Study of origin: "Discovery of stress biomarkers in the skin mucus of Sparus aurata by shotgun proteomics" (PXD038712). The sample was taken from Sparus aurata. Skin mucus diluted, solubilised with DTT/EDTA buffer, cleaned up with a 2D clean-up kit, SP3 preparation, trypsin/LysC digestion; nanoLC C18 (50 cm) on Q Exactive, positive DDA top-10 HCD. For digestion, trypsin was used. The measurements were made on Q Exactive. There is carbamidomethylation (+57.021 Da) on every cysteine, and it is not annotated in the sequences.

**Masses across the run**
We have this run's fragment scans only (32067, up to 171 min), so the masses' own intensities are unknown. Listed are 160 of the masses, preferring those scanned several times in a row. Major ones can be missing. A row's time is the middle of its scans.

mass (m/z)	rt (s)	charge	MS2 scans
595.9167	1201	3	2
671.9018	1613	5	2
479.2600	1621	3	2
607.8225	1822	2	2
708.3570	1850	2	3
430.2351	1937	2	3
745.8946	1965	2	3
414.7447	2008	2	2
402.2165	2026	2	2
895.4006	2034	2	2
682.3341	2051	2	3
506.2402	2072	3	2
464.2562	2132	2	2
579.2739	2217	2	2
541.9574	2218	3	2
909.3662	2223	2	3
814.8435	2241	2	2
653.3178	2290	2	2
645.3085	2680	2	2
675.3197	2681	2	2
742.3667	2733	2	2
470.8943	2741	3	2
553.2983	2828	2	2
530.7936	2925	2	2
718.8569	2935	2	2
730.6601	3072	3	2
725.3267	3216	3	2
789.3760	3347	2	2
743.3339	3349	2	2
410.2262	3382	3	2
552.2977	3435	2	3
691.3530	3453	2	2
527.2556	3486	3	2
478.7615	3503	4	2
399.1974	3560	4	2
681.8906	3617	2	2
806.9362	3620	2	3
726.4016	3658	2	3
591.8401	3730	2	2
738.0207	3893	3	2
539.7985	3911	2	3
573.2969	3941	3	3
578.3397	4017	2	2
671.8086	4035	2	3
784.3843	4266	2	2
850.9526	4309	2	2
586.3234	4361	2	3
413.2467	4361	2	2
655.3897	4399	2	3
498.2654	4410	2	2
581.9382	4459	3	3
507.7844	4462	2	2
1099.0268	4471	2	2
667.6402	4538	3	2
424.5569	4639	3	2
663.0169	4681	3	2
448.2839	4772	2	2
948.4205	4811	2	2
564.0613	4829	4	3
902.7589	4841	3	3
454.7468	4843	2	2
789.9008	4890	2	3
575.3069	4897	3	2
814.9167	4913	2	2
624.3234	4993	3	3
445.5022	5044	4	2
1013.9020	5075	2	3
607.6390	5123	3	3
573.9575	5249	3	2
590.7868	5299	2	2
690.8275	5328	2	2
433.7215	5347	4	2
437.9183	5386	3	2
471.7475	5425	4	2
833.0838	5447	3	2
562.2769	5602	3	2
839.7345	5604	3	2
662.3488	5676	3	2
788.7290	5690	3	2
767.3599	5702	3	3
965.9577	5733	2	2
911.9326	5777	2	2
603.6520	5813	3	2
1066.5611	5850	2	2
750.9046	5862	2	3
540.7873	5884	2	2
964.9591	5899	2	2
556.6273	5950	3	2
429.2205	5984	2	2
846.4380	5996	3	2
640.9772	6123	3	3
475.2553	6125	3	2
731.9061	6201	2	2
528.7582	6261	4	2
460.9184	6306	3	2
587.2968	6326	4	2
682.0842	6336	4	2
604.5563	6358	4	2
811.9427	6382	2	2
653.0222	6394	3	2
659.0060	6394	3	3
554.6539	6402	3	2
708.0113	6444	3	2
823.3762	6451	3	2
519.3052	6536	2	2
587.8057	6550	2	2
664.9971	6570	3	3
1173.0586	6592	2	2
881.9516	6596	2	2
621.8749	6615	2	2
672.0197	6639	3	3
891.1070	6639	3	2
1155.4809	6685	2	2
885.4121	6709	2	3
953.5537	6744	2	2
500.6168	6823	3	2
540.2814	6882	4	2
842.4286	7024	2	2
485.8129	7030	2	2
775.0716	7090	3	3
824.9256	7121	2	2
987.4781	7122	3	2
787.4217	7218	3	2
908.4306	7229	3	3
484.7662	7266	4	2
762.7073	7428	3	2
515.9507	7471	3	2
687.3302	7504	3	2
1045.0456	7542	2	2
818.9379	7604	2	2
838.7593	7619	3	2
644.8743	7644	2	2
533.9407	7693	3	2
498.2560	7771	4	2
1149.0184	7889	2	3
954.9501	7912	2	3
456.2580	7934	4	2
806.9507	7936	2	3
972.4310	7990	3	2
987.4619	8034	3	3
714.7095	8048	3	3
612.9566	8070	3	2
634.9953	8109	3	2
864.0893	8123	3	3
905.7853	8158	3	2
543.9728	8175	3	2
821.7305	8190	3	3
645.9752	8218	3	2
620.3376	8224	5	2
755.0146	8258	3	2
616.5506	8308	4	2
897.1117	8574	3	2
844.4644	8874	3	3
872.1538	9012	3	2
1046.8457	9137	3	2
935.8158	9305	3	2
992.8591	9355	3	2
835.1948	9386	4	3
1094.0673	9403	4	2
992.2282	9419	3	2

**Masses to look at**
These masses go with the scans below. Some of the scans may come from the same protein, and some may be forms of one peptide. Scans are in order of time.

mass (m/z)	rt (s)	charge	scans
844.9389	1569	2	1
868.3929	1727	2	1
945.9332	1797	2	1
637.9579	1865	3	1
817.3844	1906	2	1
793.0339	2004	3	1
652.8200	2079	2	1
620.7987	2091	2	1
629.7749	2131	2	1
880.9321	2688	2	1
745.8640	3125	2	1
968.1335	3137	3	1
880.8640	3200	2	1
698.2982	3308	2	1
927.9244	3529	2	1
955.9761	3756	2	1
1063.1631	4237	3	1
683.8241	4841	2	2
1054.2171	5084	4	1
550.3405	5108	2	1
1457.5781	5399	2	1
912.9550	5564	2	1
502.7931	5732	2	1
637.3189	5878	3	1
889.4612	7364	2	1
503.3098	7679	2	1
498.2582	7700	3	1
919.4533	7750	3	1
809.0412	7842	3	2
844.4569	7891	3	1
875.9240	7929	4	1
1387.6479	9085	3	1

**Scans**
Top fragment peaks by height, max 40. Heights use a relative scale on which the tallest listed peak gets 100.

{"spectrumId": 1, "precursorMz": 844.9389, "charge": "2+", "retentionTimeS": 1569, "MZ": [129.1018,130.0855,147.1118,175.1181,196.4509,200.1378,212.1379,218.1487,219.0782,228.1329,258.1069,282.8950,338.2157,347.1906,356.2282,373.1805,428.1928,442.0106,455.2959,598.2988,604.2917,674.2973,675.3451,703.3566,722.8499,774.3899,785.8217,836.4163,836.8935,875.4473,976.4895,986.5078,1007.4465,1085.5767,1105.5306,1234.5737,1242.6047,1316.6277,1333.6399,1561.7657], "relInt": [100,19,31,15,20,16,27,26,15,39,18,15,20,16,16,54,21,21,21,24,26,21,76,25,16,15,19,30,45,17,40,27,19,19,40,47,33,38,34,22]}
Identified fragments: 129.1018 y1-H2O | 1234.5737 y11 | 1105.5306 y10 | 976.4895 y9 | 228.1329 int(VQ) | 1333.6399 y12 | 147.1118 y1 | 836.4163 prec-NH3++ | 986.5078 b9 | 218.1487 y2 | 604.2917 y5 | 703.3566 y6 | 455.2959 b4 | 338.2157 b3-H2O | 130.0855 y1-NH3 | 1085.5767 b10 | 258.1069 int(QE) | 875.4473 y8 | 347.1906 y3 | 200.1378 y2-H2O | 356.2282 b3 | 774.3899 y7
Sequence: KVQVEETTAVQEEAK [near certain]

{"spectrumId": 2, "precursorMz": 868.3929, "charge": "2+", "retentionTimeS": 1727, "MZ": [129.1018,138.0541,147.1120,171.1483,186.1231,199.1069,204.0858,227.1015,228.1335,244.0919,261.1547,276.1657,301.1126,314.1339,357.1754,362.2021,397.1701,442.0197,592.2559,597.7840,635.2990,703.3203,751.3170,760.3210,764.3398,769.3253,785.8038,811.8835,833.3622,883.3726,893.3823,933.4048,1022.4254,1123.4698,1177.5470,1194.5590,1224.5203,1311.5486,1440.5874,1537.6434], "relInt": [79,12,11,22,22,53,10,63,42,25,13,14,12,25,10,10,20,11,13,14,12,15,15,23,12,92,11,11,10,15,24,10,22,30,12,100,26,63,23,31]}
Identified fragments: 769.3253 y13++ | 1311.5486 y11 | 1537.6434 y13 | 1123.4698 y9 | 1224.5203 y10 | 314.1339 int(PES) | 893.3823 y7 | 760.3210 y13-H2O++ | 1440.5874 y12 | 1022.4254 y8 | 171.1483 a2 | 276.1657 y2 | 764.3398 y6 | 635.2990 y5
Sequence: VVPESTTEEETEETR [near certain]
Another precursor seems to contribute: INEGKPTLYQDDTNK [z=2] - 147.1120 y1 | 228.1335 b2 | 261.1547 y2 | 357.1754 b3 | 362.2021 y3 | 592.2559 y5 | 883.3726 y7 | 1194.5590 y10

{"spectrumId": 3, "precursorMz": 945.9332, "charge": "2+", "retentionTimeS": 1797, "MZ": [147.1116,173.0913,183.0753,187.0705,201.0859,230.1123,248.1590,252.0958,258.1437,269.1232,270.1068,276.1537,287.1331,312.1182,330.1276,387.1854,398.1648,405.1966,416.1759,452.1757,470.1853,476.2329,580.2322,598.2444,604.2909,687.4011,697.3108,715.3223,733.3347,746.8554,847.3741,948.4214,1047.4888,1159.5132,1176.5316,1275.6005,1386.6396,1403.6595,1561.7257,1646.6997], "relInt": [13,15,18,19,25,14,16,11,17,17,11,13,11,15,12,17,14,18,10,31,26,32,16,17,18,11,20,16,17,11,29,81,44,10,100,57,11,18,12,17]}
Identified fragments: 1176.5316 y10 | 948.4214 y8 | 1275.6005 y11 | 1047.4888 y9 | 476.2329 y4 | 847.3741 y7 | 470.1853 b5-H2O | 201.0859 b2 | 697.3108 b7-H2O | 187.0705 int(EG) | 405.1966 y3 | 183.0753 b2-H2O | 1403.6595 y12 | 604.2909 y5 | 598.2444 b6-H2O | 733.3347 y6 | 258.1437 y2-H2O | 269.1232 int(GTQ-H2O) | 387.1854 y3-H2O | 715.3223 b7 | 173.0913 a2 | 312.1182 b3-H2O | 230.1123 int(TQ) | 147.1116 y1 | 276.1537 y2 | 1561.7257 y14 | 330.1276 b3 | 1386.6396 y12-NH3 | 287.1331 int(GTQ) | 1159.5132 y10-NH3 | 416.1759 int(EGTQ)
Sequence: EAEGTQVEVTNEQAEEK [near certain]

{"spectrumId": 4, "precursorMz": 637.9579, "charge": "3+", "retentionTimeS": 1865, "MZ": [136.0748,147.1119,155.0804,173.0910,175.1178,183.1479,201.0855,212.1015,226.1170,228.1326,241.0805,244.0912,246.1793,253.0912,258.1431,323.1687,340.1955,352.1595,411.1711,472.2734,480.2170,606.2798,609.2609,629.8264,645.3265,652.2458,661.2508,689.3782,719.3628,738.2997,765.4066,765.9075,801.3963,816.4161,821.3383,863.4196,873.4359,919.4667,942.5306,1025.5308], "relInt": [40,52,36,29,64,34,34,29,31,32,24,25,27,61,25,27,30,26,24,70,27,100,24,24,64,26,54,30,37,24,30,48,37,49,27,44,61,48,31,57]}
Identified fragments: 472.2734 y4 | 253.0912 b2 | 147.1119 y1 | 801.3963 y7 | 821.3383 b7-H2O | 480.2170 b4 | 352.1595 b3 | 258.1431 y2-H2O | 411.1711 b7-H2O++ | 609.2609 b5 | 738.2997 b6
Sequence: HDVQEETAAEEEAPVEK picked at isotope +1 [near certain]

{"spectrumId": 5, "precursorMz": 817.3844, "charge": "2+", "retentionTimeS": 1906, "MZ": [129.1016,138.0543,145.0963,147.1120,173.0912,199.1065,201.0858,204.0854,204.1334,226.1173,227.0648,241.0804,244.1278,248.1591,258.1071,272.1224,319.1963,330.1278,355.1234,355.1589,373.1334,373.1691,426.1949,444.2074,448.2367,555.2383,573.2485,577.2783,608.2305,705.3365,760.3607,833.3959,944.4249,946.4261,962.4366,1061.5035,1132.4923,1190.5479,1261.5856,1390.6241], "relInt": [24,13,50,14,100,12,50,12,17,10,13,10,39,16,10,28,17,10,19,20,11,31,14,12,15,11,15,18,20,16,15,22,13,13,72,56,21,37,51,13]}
Identified fragments: 173.0912 b2 | 962.4366 y8 | 1061.5035 y9 | 1261.5856 y11 | 201.0858 int(AE) | 145.0963 a2 | 244.1278 b3 | 1190.5479 y10 | 373.1691 b4 | 272.1224 int(AAE) | 129.1016 y1-H2O | 833.3959 y7 | 355.1589 b4-H2O | 577.2783 y5 | 319.1963 y3 | 705.3365 y6 | 248.1591 y2 | 573.2485 b6 | 448.2367 y4 | 147.1120 y1 | 426.1949 b5-H2O | 1390.6241 y12 | 944.4249 y8-H2O | 444.2074 b5 | 555.2383 b6-H2O | 258.1071 int(EQ) | 330.1278 int(EAE) | 226.1173 b3-H2O
Sequence: TAAEAEVEQQEEATK [near certain]

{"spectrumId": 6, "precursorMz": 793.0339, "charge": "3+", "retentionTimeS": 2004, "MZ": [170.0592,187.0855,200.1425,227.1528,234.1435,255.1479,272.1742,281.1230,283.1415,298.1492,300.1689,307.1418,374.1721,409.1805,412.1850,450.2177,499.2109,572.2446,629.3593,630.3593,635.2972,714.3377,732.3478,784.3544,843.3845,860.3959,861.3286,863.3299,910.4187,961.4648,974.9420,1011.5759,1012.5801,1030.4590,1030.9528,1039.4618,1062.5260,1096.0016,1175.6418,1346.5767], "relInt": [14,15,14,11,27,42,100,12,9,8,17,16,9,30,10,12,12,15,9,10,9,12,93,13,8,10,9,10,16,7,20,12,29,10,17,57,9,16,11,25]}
Identified fragments: 272.1742 a2 | 732.3478 y7 | 1039.4618 y18++ | 234.1435 y2 | 974.9420 y17++ | 1030.9528 y18-NH3++ | 300.1689 b2 | 910.4187 y16++ | 1096.0016 y19++ | 499.2109 int(PGQTD) | 714.3377 y7-H2O | 450.2177 y4 | 1030.4590 y18-H2O++ | 635.2972 y6 | 843.3845 y8-NH3
Sequence: WIEETTERQENTQPGQTDSK [near certain]

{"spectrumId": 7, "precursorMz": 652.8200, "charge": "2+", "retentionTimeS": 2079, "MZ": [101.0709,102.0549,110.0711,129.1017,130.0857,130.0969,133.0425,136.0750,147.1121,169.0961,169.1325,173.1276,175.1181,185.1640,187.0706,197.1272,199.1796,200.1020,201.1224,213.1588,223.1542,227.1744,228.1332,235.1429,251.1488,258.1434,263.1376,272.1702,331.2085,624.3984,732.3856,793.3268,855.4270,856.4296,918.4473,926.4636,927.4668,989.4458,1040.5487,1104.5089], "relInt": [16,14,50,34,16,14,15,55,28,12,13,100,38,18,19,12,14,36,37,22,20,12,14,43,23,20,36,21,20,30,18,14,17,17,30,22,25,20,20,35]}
Identified fragments: 173.1276 a2 | 201.1224 b2 | 1104.5089 y11 | 129.1017 y1-H2O | 918.4473 y9 | 147.1121 y1 | 258.1434 b3 | 732.3856 y7 | 130.0857 y1-NH3 | 101.0709 Q immonium | 102.0549 E immonium
Sequence: SLGEGETDAQGLK [very likely]

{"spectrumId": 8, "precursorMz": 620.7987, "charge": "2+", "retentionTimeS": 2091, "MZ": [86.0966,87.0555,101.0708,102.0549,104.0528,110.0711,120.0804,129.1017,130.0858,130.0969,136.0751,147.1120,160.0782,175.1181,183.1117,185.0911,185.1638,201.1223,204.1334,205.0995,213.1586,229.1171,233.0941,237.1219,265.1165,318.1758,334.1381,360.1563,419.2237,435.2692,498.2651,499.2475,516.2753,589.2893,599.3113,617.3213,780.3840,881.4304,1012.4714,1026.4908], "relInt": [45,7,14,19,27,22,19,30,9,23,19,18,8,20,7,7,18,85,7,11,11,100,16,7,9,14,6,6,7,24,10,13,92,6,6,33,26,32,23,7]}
Identified fragments: 229.1171 b2 | 516.2753 y5 | 201.1223 a2 | 617.3213 y6 | 881.4304 y8 | 129.1017 y1-H2O | 104.0528 M immonium | 780.3840 y7 | 1012.4714 y9 | 136.0751 Y immonium | 102.0549 E immonium | 147.1120 y1 | 233.0941 int(MT) | 318.1758 y3 | 499.2475 y5-NH3 | 205.0995 int(MT-CO) | 498.2651 y5-H2O | 130.0858 y1-NH3 | 265.1165 int(TY) | 237.1219 int(TY-CO) | 419.2237 y4 | 204.1334 y2 | 87.0555 N immonium | 360.1563 b3 | 599.3113 y6-H2O
Sequence: VEMTYTPTNGK [near certain]

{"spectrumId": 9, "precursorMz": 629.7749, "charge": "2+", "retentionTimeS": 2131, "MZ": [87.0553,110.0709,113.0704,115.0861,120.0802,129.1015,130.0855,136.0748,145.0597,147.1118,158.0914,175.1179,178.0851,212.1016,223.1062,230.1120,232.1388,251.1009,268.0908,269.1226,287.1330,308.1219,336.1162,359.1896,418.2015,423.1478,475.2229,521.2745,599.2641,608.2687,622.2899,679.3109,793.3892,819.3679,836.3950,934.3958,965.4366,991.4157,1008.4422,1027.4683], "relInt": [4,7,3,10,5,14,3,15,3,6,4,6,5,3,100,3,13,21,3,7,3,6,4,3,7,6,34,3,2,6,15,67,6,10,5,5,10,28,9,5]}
Identified fragments: 223.1062 a2 | 679.3109 y7 | 475.2229 y5 | 991.4157 y10-NH3 | 251.1009 b2 | 622.2899 y6 | 136.0748 Y immonium | 232.1388 y2 | 819.3679 y8-NH3 | 1008.4422 y10 | 418.2015 y4 | 308.1219 b3 | 423.1478 b4 | 175.1179 y1 | 836.3950 y8 | 934.3958 y9-NH3 | 120.0802 F immonium | 158.0914 y1-NH3 | 336.1162 int(YGD)
Sequence: SYGDR(cit)GFGGEGR [very likely]

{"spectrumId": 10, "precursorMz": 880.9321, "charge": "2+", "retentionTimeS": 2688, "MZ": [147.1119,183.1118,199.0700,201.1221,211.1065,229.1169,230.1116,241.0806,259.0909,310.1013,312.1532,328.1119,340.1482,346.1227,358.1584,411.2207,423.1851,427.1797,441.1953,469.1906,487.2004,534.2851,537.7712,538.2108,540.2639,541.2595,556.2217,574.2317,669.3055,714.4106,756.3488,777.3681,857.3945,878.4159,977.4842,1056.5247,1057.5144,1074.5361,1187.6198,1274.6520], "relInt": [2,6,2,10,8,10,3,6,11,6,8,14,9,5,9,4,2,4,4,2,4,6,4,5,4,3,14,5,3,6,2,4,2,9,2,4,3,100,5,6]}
Identified fragments: 1074.5361 y10 | 556.2217 b5-H2O | 328.1119 int(EES-H2O) | 259.0909 int(EE) | 201.1221 a2 | 229.1169 b2 | 340.1482 b3-H2O | 878.4159 y8 | 358.1584 b3 | 211.1065 b2-H2O | 1274.6520 y12 | 241.0806 int(EE-H2O) | 534.2851 y5 | 1187.6198 y11 | 574.2317 b5 | 346.1227 int(EES) | 537.7712 y10++ | 1056.5247 y10-H2O | 777.3681 y7 | 487.2004 b4 | 1057.5144 y10-NH3 | 669.3055 b6-H2O | 541.2595 int(PVTNE) | 230.1116 int(QT) | 977.4842 y9 | 147.1119 y1 | 469.1906 b4-H2O
Sequence: EVEESIPVTNESQTAK [near certain]

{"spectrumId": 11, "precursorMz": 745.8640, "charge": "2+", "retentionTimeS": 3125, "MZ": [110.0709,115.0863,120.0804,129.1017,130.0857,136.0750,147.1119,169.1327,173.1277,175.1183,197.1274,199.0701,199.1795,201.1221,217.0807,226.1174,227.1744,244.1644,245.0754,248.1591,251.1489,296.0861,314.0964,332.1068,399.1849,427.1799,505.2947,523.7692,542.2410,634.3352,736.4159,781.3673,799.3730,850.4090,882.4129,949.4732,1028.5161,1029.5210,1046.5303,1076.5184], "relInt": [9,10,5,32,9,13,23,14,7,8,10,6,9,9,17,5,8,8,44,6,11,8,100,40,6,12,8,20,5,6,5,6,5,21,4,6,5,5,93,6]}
Identified fragments: 314.0964 b3-H2O | 1046.5303 y10 | 245.0754 b2 | 332.1068 b3 | 129.1017 y1-H2O | 147.1119 y1 | 850.4090 y8 | 523.7692 y10++ | 217.0807 a2 | 169.1327 int(PV-CO) | 427.1799 b4-H2O | 197.1274 int(PV) | 201.1221 int(SI) | 130.0857 y1-NH3 | 505.2947 y5 | 173.1277 int(SI-CO) | 634.3352 y6 | 949.4732 y9 | 248.1591 y2 | 1029.5210 y10-H2O isotope | 542.2410 b5 | 1028.5161 y10-H2O
Sequence: DESIPVSEEGTVTK [near certain]

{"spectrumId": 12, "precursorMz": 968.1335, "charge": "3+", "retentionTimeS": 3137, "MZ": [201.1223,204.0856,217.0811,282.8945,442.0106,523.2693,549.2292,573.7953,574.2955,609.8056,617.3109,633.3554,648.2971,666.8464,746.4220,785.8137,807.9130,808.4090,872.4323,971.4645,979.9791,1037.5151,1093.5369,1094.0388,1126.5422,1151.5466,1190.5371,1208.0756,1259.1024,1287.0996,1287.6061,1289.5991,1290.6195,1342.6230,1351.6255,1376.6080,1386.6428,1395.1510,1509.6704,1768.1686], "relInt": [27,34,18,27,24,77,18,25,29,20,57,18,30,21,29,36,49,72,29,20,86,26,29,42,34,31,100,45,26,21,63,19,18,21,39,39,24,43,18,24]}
Identified fragments: 979.9791 y18++ | 523.2693 y9++ | 808.4090 y15++ isotope | 617.3109 y11++ | 807.9130 y15++ | 1208.0756 y22++ | 1395.1510 y26++ | 1094.0388 y20++ isotope | 1351.6255 y25++ | 872.4323 y16++ | 574.2955 y10++ isotope | 746.4220 y6 | 1093.5369 y20++ | 201.1223 b2 | 573.7953 y10++ | 1386.6428 y26-NH3++ | 1342.6230 y25-H2O++ | 666.8464 y12++ | 1287.0996 y24++ | 971.4645 y18-NH3++ | 217.0811 int(SE)
Sequence: ISEGTNDNLSQEGPQVSTPSDSQSIRR [near certain]

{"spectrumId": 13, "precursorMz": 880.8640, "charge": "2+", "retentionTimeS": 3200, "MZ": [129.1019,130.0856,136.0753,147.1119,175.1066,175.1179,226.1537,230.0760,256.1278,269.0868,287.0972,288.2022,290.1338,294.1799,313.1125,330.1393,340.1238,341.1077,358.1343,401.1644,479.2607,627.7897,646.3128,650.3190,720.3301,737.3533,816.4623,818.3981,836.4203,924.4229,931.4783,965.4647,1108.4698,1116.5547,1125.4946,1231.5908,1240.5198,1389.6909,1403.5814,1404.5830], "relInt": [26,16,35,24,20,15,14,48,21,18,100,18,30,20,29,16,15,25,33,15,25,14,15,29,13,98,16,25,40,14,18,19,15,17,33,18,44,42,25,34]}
Identified fragments: 287.0972 b3 | 737.3533 y7 | 230.0760 b2 | 1240.5198 y11 | 836.4203 y8 | 136.0753 Y immonium | 1404.5830 y12 isotope | 1125.4946 y10 | 358.1343 b4 | 650.3190 y6 | 129.1019 y1-H2O | 1403.5814 y12 | 341.1077 b4-NH3 | 479.2607 y4 | 147.1119 y1 | 294.1799 y2 | 965.4647 y9 | 269.0868 b3-H2O | 130.0856 y1-NH3 | 330.1393 a4 | 1108.4698 y10-NH3 | 340.1238 b4-H2O | 720.3301 y7-NH3
Sequence: DNGAYDCEVSGNGQFK [near certain]

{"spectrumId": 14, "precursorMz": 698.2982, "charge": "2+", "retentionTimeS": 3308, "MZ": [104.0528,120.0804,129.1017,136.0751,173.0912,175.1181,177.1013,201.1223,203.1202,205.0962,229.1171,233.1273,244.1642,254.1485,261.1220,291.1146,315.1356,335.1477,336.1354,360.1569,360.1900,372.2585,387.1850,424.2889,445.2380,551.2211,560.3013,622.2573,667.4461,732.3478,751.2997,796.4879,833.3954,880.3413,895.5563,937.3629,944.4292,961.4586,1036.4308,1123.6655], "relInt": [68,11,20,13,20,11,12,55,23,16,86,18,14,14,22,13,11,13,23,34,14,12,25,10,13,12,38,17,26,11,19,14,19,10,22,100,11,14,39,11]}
Identified fragments: 937.3629 y8 | 229.1171 b2 | 104.0528 M immonium | 201.1223 a2 | 1036.4308 y9 | 360.1569 b3 | 751.2997 y6 | 622.2573 y5 | 335.1477 y2 | 551.2211 y4 | 175.1181 y1 | 880.3413 y7
Sequence: DLMVGEEASECR [near certain]
Another precursor seems to contribute: GFMVQTGDPTGTGK [z=2] - 205.0962 b2 | 336.1354 b3 | 560.3013 y6 | 732.3478 y8 | 833.3954 y9 | 961.4586 y10

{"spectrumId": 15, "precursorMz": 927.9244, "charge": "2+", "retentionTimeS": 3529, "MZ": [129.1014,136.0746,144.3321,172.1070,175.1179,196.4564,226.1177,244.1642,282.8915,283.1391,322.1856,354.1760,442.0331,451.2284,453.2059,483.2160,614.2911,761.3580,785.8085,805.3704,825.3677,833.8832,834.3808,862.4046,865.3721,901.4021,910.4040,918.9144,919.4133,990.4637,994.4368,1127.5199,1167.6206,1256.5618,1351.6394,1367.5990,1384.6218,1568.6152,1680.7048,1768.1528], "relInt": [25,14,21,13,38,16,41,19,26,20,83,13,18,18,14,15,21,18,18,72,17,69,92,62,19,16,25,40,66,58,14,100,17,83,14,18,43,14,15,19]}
Identified fragments: 1127.5199 y8 | 834.3808 y13++ isotope | 1256.5618 y9 | 322.1856 y2 | 805.3704 y12++ | 833.8832 y13++ | 919.4133 prec-NH3++ | 862.4046 y6 | 990.4637 y7 | 1384.6218 y10 | 226.1177 int(PQ) | 918.9144 prec-H2O++ | 175.1179 y1 | 614.2911 y4 | 283.1391 int(GPQ) | 865.3721 b8 | 761.3580 y5 | 1367.5990 y10-NH3 | 451.2284 y3 | 825.3677 y13-NH3++ | 483.2160 int(PQQE) | 453.2059 b5-H2O | 136.0746 Y immonium | 354.1760 int(PQQ)
Sequence: STGPQQEHQTFYEFR [near certain]

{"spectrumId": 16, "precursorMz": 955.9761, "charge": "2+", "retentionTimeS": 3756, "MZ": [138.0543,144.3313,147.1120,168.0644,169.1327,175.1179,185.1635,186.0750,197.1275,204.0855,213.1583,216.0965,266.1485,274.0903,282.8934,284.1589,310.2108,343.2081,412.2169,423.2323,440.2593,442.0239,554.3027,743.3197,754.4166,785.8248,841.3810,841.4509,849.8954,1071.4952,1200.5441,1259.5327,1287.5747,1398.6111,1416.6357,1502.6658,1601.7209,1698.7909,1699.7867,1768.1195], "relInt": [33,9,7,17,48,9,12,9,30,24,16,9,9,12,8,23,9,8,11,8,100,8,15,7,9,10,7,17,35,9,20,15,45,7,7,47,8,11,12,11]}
Identified fragments: 440.2593 y4 | 169.1327 int(PV-CO) | 1502.6658 y14 | 1287.5747 y12 | 849.8954 y16++ | 197.1275 int(PV) | 284.1589 int(PVS) | 1200.5441 y11 | 841.4509 y8 | 213.1583 b2 | 554.3027 y5 | 1699.7867 y16 isotope | 185.1635 a2 | 1698.7909 y16 | 412.2169 int(PVSQ) | 266.1485 int(PPA) | 1071.4952 y10 | 754.4166 y7 | 175.1179 y1 | 216.0965 int(SQ) | 310.2108 b3 | 1601.7209 y15 | 343.2081 y3 | 423.2323 y4-NH3 | 743.3197 y14-NH3++ | 1398.6111 y13-NH3 | 841.3810 y16-NH3++
Sequence: VLPVSQSEDDSSLNPPAR [near certain]

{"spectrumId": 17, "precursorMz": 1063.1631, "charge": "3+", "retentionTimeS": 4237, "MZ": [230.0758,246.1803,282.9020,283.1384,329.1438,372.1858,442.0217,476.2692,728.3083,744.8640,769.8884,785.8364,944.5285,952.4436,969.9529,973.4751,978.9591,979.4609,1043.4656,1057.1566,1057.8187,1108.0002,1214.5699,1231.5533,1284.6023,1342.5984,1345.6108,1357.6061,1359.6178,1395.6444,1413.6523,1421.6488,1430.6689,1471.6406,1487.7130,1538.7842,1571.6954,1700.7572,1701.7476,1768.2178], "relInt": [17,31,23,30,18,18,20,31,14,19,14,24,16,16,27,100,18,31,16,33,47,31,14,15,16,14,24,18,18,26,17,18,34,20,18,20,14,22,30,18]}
Identified fragments: 973.4751 y9 | 1057.1566 prec-H2O+++ | 476.2692 y4 | 246.1803 y2 | 1108.0002 b20++ | 979.4609 b18++ isotope | 1701.7476 b16 isotope | 969.9529 b18-H2O++ | 1395.6444 b13-H2O | 1700.7572 b16 | 1471.6406 b27++ | 1487.7130 y13 | 978.9591 b18++ | 1359.6178 y12 | 329.1438 b4 | 1421.6488 y25-NH3++ | 230.0758 b3 | 1413.6523 b13 | 952.4436 y17++ | 1043.4656 b19++ | 1284.6023 b12 | 1231.5533 y11 | 1571.6954 b15 | 1342.5984 y12-NH3
Sequence: GDGVAVEELREEEGTEKQEEPGVEDTEVK [very likely]

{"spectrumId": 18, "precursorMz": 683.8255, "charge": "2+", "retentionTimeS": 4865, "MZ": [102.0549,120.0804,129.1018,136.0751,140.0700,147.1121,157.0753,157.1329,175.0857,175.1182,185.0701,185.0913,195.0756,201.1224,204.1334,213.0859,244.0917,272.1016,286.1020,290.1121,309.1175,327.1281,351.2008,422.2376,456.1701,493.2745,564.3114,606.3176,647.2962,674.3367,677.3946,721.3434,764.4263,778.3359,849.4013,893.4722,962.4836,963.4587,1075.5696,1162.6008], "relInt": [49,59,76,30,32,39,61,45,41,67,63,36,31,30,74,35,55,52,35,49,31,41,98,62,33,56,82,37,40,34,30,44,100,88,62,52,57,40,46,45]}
Identified fragments: 764.4263 y8 | 351.2008 y3 | 564.3114 y6 | 129.1018 y1-H2O | 204.1334 y2 | 422.2376 y4 | 120.0804 F immonium | 493.2745 y5 | 893.4722 y9 | 102.0549 a1 | 327.1281 b3-H2O | 147.1121 y1 | 213.0859 b2-H2O | 456.1701 b4-H2O | 677.3946 y7
Sequence: ETNEESLAAAFGK [near certain]

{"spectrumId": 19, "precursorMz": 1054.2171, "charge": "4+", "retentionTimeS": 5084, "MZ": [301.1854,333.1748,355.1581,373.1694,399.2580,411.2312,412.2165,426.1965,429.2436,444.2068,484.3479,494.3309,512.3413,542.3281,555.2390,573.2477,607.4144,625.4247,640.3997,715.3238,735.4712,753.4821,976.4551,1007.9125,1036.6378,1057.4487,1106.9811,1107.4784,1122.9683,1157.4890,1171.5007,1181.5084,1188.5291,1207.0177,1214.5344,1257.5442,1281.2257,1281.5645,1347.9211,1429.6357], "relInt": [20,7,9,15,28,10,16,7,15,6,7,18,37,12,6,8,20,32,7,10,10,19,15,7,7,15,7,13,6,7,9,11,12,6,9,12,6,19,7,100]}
Relative to scan 5, this peptide measures about 2580.09 Da heavier. Recurring here: that scan's b4, b5 and b6.
Identified fragments: 1429.6357 y14 | 301.1854 int(ATK) | 1281.5645 y35+++ isotope | 429.2436 int(ATKQ) | 373.1694 b4 | 976.4551 y9 | 1107.4784 y21++ isotope | 1257.5442 y34+++ | 1188.5291 y11 | 1181.5084 y32+++ | 715.3238 y14++ | 1214.5344 y33+++ | 355.1581 b4-H2O | 1171.5007 y22++ | 573.2477 b6 | 1347.9211 y37+++ | 1106.9811 y21++ | 426.1965 b5-H2O | 333.1748 y3 | 555.2390 b6-H2O | 444.2068 b5 | 1281.2257 y35+++
Sequence: TAAEAEVEQQEEATKQEETMADEHVPGSPDGIENTEGEK [very likely]

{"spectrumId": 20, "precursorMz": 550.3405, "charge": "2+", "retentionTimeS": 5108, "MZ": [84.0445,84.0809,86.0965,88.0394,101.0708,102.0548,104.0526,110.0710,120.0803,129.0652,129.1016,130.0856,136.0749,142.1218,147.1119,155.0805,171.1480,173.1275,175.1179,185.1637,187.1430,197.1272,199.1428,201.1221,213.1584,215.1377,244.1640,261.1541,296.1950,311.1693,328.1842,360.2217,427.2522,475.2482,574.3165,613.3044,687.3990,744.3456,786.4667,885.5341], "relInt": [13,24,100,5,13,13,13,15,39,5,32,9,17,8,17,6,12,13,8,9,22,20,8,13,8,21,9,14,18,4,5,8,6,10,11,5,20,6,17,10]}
Identified fragments: 86.0965 L/I immonium | 129.1016 y1-H2O | 84.0809 K-NH3 immonium | 187.1430 a2 | 215.1377 b2 | 687.3990 y6 | 197.1272 b2-H2O | 296.1950 b3-H2O | 786.4667 y7 | 147.1119 y1 | 261.1541 y2 | 201.1221 int(TV) | 173.1275 int(TV-CO) | 171.1480 int(VV-CO) | 574.3165 y5 | 885.5341 y8 | 475.2482 y4 | 130.0856 y1-NH3 | 185.1637 int(VL-CO) | 199.1428 int(VV) | 213.1584 int(VL) | 360.2217 y3 | 427.2522 int(VLVD) | 328.1842 int(LVD) | 88.0394 D immonium
Sequence: LTVVLVDVNK [near certain]

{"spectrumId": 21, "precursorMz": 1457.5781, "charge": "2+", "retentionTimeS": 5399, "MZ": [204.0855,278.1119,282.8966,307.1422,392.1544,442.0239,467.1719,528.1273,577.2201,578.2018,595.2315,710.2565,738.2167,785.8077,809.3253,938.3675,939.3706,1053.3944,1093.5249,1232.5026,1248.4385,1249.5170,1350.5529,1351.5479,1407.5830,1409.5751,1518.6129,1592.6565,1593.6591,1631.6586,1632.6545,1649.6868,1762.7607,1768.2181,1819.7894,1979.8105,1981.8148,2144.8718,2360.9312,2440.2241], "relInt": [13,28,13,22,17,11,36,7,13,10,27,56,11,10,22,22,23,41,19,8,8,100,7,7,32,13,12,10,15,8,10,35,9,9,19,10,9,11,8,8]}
Identified fragments: 1249.5170 y10 | 710.2565 y5 | 1053.3944 y8 | 467.1719 y3 | 1649.6868 y15 | 1407.5830 y12 | 278.1119 b2 | 595.2315 y4 | 939.3706 y7 isotope | 809.3253 y6 | 938.3675 y7 | 307.1422 y2 | 1819.7894 y17 | 392.1544 b3 | 1593.6591 y14 isotope | 577.2201 y4-H2O | 1518.6129 y13-NH3 | 1592.6565 y14 | 578.2018 y4-NH3 | 1632.6545 y15-NH3 | 1979.8105 y18 | 1762.7607 y16 | 1248.4385 b10-NH3 | 1631.6586 y15-H2O | 1351.5479 y11 isotope | 1350.5529 y11
Sequence: YNNYGCYCGLGGQGTPVDEVDQCCK [near certain]

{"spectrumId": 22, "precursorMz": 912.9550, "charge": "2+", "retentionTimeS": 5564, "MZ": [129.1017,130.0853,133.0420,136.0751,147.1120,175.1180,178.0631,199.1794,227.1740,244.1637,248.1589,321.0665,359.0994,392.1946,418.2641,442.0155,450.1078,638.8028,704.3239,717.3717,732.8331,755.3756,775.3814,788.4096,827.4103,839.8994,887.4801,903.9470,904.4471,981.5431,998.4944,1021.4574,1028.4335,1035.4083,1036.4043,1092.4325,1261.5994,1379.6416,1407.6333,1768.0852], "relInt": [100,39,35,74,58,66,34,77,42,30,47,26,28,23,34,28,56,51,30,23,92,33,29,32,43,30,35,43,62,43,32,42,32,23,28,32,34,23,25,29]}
Identified fragments: 129.1017 y1-H2O | 732.8331 b13++ | 904.4471 prec-H2O++ isotope | 147.1120 y1 | 638.8028 b11++ | 248.1589 y2 | 827.4103 b7 | 903.9470 prec-H2O++ | 130.0853 y1-NH3 | 418.2641 y4 | 998.4944 y9 | 704.3239 b12++ | 839.8994 b15++ | 1407.6333 b12 | 1379.6416 a12
Sequence: SIRDFAHSSFQMGLTK [very likely]

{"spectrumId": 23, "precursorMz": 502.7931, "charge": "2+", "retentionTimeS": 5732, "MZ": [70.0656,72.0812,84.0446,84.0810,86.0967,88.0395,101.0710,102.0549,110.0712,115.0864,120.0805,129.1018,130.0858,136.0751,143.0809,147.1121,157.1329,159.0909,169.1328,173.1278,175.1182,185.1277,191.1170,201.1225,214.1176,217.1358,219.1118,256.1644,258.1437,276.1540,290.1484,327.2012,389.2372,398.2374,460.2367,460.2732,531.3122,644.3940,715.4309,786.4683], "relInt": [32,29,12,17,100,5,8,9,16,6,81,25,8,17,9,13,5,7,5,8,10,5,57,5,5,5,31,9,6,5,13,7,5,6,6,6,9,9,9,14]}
Identified fragments: 86.0967 L/I immonium | 120.0805 F immonium | 191.1170 a2 | 219.1118 b2 | 129.1018 y1-H2O | 84.0810 K-NH3 immonium | 786.4683 y8 | 147.1121 y1 | 290.1484 b3 | 84.0446 E-H2O immonium | 256.1644 int(AAL) | 715.4309 y7 | 531.3122 y5 | 102.0549 E immonium | 644.3940 y6 | 143.0809 int(AA) | 130.0858 y1-NH3 | 327.2012 int(AALA) | 115.0864 int(AA-CO) | 460.2732 y4 | 258.1437 y2-H2O | 157.1329 int(AL-CO) | 389.2372 y3 | 276.1540 y2 | 185.1277 int(AL)
Sequence: AFAALAALEK [near certain]

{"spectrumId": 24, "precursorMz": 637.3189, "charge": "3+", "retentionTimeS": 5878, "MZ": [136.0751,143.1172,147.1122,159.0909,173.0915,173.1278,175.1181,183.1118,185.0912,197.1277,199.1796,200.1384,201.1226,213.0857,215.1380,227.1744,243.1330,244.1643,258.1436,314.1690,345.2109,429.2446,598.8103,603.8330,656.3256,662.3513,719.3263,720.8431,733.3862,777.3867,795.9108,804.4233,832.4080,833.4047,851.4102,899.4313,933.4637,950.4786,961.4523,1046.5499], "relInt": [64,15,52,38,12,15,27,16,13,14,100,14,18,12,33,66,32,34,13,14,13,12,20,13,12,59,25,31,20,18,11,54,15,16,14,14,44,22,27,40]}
Identified fragments: 136.0751 Y immonium | 720.8431 y12++ | 175.1181 y1 | 598.8103 y10++ | 201.1226 a2 | 777.3867 y13++ | 832.4080 y14-H2O++ | 656.3256 y11++
Sequence: LDQIEDAAGRVQEFYR [very likely]
Another precursor seems to contribute: LIIEAAPSLMSK [z=2] - 147.1122 y1 | 227.1744 b2 | 662.3513 y6 | 733.3862 y7 | 804.4233 y8 | 933.4637 y9 | 1046.5499 y10

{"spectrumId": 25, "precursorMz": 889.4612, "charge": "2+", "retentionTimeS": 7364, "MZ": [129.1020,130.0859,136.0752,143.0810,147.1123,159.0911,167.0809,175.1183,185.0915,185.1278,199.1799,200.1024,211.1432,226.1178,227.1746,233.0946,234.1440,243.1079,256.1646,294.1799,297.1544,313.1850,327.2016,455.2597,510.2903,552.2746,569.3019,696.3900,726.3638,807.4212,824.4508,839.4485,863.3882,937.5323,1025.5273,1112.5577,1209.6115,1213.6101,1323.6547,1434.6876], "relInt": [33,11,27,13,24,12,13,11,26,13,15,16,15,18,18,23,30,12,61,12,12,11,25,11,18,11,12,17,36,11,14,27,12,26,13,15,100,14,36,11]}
Identified fragments: 1209.6115 y10 | 256.1646 b3 | 1323.6547 y11 | 726.3638 y6 | 129.1020 y1-H2O | 234.1440 y2 | 839.4485 y7 | 136.0752 Y immonium | 185.0915 int(PS) | 327.2016 b4 | 147.1123 y1 | 510.2903 y4 | 200.1024 int(AQ) | 1112.5577 y9 | 167.0809 int(PS-H2O) | 1025.5273 y8 | 143.0810 b2 | 185.1278 int(AL) | 159.0911 W immonium | 243.1079 int(QN) | 569.3019 b6 | 130.0859 y1-NH3 | 455.2597 b5 | 552.2746 b6-NH3 | 313.1850 int(LAQ) | 1434.6876 y12-NH3
Sequence: AALAQNPSWISEYISK [near certain]

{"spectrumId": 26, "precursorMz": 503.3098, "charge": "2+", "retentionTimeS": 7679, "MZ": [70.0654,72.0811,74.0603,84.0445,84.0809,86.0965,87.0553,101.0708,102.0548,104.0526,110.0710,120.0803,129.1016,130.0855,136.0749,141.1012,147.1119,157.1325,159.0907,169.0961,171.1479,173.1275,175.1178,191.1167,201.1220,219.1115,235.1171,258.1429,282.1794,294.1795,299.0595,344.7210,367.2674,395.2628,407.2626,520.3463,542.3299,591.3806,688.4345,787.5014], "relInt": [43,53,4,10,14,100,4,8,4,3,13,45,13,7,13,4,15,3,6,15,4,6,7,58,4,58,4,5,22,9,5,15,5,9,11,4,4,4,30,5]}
Identified fragments: 86.0965 L/I immonium | 191.1167 a2 | 219.1115 b2 | 72.0811 V immonium | 120.0803 F immonium | 70.0654 P immonium | 688.4345 y6 | 282.1794 int(PAI) | 169.0961 int(PA) | 147.1119 y1 | 344.7210 y6++ | 84.0809 K-NH3 immonium | 129.1016 y1-H2O | 407.2626 y3 | 395.2628 int(PAIL) | 294.1795 y2 | 130.0855 y1-NH3 | 787.5014 y7 | 542.3299 int(PAILF) | 141.1012 int(PA-CO) | 591.3806 y5 | 520.3463 y4
Sequence: AFVPAILFK [near certain]

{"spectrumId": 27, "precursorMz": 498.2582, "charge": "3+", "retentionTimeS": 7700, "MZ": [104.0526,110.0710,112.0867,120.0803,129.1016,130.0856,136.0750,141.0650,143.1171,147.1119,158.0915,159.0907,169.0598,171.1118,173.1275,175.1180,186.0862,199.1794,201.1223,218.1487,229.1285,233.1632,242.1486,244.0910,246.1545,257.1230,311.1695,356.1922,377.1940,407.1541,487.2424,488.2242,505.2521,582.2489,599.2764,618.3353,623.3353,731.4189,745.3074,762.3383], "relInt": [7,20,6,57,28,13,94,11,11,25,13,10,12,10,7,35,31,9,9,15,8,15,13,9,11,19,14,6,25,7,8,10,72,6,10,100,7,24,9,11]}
Identified fragments: 618.3353 y5 | 136.0750 Y immonium | 505.2521 y4 | 175.1180 y1 | 186.0862 b2 | 377.1940 y3 | 731.4189 y6 | 257.1230 b3 | 242.1486 int(IQ) | 158.0915 a2 | 169.0598 b2-NH3 | 143.1171 int(AV-CO) | 762.3383 b7 | 246.1545 y2 | 171.1118 int(AV) | 599.2764 b6 | 488.2242 y4-NH3 | 745.3074 b7-NH3 | 244.0910 int(EN) | 487.2424 y4-H2O | 229.1285 a3 | 407.1541 int(ENY) | 104.0526 M immonium | 582.2489 b6-NH3 | 356.1922 b4 | 112.0867 R-NH3 immonium
Sequence: ANAVENYLIQMAR [near certain]

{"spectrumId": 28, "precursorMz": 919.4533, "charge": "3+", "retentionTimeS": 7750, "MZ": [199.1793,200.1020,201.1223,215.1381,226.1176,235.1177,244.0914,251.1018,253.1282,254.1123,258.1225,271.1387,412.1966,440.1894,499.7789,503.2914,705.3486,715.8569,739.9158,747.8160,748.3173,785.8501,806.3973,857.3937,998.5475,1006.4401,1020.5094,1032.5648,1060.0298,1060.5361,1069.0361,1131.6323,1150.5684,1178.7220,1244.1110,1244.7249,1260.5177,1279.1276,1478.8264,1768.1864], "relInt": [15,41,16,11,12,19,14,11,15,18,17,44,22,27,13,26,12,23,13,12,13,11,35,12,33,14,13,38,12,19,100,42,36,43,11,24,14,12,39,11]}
Identified fragments: 1069.0361 y19++ | 271.1387 b3 | 1131.6323 y10 | 200.1020 b2 | 1478.8264 y13 | 1032.5648 y9 | 1150.5684 y20++ | 806.3973 y7 | 440.1894 b4-NH3 | 503.2914 y4 | 1244.7249 y11 | 235.1177 int(PH) | 1060.5361 y19-H2O++ isotope | 254.1123 b3-NH3 | 258.1225 int(AW) | 253.1282 b3-H2O | 1260.5177 b11-H2O | 748.3173 b13-H2O++ isotope | 739.9158 y13++ | 1020.5094 y18++ | 1060.0298 y19-H2O++ | 705.3486 y6 | 747.8160 b13-H2O++ | 1279.1276 y22++ | 215.1381 int(LT)
Sequence: QAAWYPSETDEPHLVLLTSDNTIR [near certain]

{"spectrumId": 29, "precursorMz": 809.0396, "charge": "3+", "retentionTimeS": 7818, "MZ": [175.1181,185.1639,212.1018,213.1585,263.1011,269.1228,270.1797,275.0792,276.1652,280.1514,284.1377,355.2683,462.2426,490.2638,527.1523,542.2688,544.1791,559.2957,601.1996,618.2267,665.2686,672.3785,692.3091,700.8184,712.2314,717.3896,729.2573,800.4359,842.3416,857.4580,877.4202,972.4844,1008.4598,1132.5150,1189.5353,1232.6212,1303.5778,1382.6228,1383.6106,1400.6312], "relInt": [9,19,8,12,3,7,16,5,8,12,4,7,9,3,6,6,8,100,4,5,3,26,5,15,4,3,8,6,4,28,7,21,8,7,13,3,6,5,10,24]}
Identified fragments: no ion series assigned
Sequence: unknown

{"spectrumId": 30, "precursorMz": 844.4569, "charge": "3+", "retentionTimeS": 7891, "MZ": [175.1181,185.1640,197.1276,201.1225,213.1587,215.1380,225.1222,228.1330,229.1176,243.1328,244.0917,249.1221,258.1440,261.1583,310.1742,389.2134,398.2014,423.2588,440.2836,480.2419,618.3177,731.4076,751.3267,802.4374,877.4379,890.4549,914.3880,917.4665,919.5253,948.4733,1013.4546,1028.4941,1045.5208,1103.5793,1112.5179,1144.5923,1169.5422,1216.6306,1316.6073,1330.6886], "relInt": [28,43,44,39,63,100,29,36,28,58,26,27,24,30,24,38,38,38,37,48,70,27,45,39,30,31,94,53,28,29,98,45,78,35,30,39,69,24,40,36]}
Identified fragments: 1045.5208 y9 | 618.3177 y5 | 213.1587 b2 | 917.4665 y8 | 480.2419 int(PGPVE) | 1028.4941 y9-NH3 | 185.1640 a2 | 802.4374 y7 | 1144.5923 y10 | 398.2014 int(PTAQ) | 423.2588 b4-NH3 | 389.2134 y3 | 440.2836 b4 | 919.5253 b9 | 731.4076 y6 | 258.1440 y2-NH3
Sequence: LVLNPGPVEPTAQAVQDALTQNQK [very likely]

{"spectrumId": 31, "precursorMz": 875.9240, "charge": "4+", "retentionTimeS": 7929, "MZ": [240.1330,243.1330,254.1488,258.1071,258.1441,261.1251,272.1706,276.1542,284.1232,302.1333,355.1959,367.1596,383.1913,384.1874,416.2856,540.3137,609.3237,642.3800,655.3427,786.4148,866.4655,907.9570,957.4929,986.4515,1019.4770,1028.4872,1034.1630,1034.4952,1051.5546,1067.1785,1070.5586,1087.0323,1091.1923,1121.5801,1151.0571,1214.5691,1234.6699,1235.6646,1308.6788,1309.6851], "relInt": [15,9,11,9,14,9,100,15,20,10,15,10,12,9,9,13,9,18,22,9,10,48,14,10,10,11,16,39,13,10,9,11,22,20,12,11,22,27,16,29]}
Identified fragments: 907.9570 y17++ | 1034.4952 y28+++ isotope | 284.1232 b3-H2O | 642.3800 y6 | 1034.1630 y28+++ | 957.4929 y18++ | 383.1913 b4-H2O | 1151.0571 y21++ | 1067.1785 y29+++ | 302.1333 b3 | 416.2856 y4 | 786.4148 y14++
Sequence: ETAVEENGEKIEEEVGADSERVESLEPEIGVK [very likely]

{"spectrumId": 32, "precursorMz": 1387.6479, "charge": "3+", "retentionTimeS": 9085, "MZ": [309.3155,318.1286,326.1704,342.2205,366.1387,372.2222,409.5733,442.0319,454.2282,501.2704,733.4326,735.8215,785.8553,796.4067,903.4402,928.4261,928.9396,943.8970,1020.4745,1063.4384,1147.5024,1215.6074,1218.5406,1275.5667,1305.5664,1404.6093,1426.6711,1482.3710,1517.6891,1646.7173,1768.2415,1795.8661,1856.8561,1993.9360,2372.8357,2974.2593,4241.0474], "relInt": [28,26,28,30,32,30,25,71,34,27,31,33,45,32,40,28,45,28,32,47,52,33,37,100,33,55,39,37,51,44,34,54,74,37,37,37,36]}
Identified fragments: 1275.5667 y12 | 1856.8561 y17 | 1404.6093 y13 | 1147.5024 y10 | 1517.6891 y14 | 1063.4384 b10 | 928.9396 y17++ | 1646.7173 y15 | 903.4402 y8 | 1218.5406 y11 | 1305.5664 b12
Sequence: DSASTTEELELELEALDITDEPLELEGADEAENEELAK [very likely]

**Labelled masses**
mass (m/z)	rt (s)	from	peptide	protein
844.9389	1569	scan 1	KVQVEETTAVQEEAK	Trichohyalin-like (A0A671TIU8)
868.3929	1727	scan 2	VVPESTTEEETEETR	Interleukin enhancer binding factor 3a (A0A671XQJ5)
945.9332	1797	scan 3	EAEGTQVEVTNEQAEEK	Trichohyalin-like (A0A671TIU8)
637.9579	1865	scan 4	HDVQEETAAEEEAPVEK picked at isotope +1	Trichohyalin-like (A0A671TIU8)
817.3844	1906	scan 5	TAAEAEVEQQEEATK	Trichohyalin-like (A0A671TIU8)
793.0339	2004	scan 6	WIEETTERQENTQPGQTDSK	MACF1
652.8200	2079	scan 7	SLGEGETDAQGLK	MACF1
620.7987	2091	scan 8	VEMTYTPTNGK	IDH1
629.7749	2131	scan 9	SYGDR(cit)GFGGEGR	cirbpa
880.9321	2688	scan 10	EVEESIPVTNESQTAK	capza1b
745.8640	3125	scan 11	DESIPVSEEGTVTK	Trichohyalin-like (A0A671TIU8)
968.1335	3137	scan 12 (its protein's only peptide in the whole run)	ISEGTNDNLSQEGPQVSTPSDSQSIRR	rif1 (rests on one peptide)
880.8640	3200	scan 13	DNGAYDCEVSGNGQFK	f11r.1
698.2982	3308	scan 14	DLMVGEEASECR	Zgc:101810 (A0A671VKG1)
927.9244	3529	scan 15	STGPQQEHQTFYEFR	NIPSNAP3B
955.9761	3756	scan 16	VLPVSQSEDDSSLNPPAR	NUP88
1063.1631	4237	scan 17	GDGVAVEELREEEGTEKQEEPGVEDTEVK	Trichohyalin-like (A0A671TIU8)
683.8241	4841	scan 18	ETNEESLAAAFGK	cirbpa
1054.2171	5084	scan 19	TAAEAEVEQQEEATKQEETMADEHVPGSPDGIENTEGEK	Trichohyalin-like (A0A671TIU8)
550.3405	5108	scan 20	LTVVLVDVNK	Trichohyalin-like (A0A671TIU8)
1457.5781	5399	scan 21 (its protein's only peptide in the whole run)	YNNYGCYCGLGGQGTPVDEVDQCCK	Phospholipase A2 (A0A671U4Y5) (rests on one peptide)
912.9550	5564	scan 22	SIRDFAHSSFQMGLTK	IDH1
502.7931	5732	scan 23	AFAALAALEK	Interleukin enhancer binding factor 3a (A0A671XQJ5)
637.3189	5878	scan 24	LDQIEDAAGRVQEFYR	MACF1
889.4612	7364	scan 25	AALAQNPSWISEYISK	NIPSNAP3B
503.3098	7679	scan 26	AFVPAILFK	UPF2
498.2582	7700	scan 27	ANAVENYLIQMAR	PDCD5
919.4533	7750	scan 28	QAAWYPSETDEPHLVLLTSDNTIR	NUP88
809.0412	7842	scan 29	unassigned	-
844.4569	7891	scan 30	LVLNPGPVEPTAQAVQDALTQNQK	MACF1
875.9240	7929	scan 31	ETAVEENGEKIEEEVGADSERVESLEPEIGVK	Trichohyalin-like (A0A671TIU8)
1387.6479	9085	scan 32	DSASTTEELELELEALDITDEPLELEGADEAENEELAK	UPF2

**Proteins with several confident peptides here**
- Scans 1, 3, 4, 5, 11, 17, 19, 20 and 31: 9 peptides of Trichohyalin-like (LOC115580185, A0A671TIU8). These scans cover residues 488-504, 628-656, 1094-1103, 1106-1137, 1579-1610, 1772-1785, 1878-1916 and 2234-2248 of its 2747 residues.
- Scans 2 and 23: 2 peptides of Interleukin enhancer binding factor 3a (LOC115585485, A0A671XQJ5). These scans cover residues 239-253 and 631-640 of its 869 residues.
- Scans 6, 7, 24 and 30: 4 peptides of Microtubule actin crosslinking factor 1 (MACF1, A0A671XCI9). These scans cover residues 1299-1318, 2118-2130, 2346-2369 and 3445-3460 of its 5711 residues.
- Scans 8 and 22: 2 peptides of Isocitrate dehydrogenase [NADP] (IDH1, A0A671YFF8). These scans cover residues 158-168 and 193-208 of its 420 residues.
- Scans 9 and 18: 2 peptides of Cold inducible RNA binding protein a (cirbpa, A0A671WTP3). These scans cover residues 15-27 and 120-131 of its 182 residues.
- Scans 15 and 25: 2 peptides of Nipsnap homolog 3A (C. elegans) (NIPSNAP3B, A0A671TW62). These scans cover residues 29-43 and 103-118 of its 250 residues.
- Scans 16 and 28: 2 peptides of Nucleoporin 88 (NUP88, A0A671XLS3). These scans cover residues 155-178 and 191-208 of its 718 residues.
- Scans 26 and 32: 2 peptides of Regulator of nonsense transcripts 2 (UPF2, A0A671Y960). These scans cover residues 477-485 and 507-544 of its 1278 residues.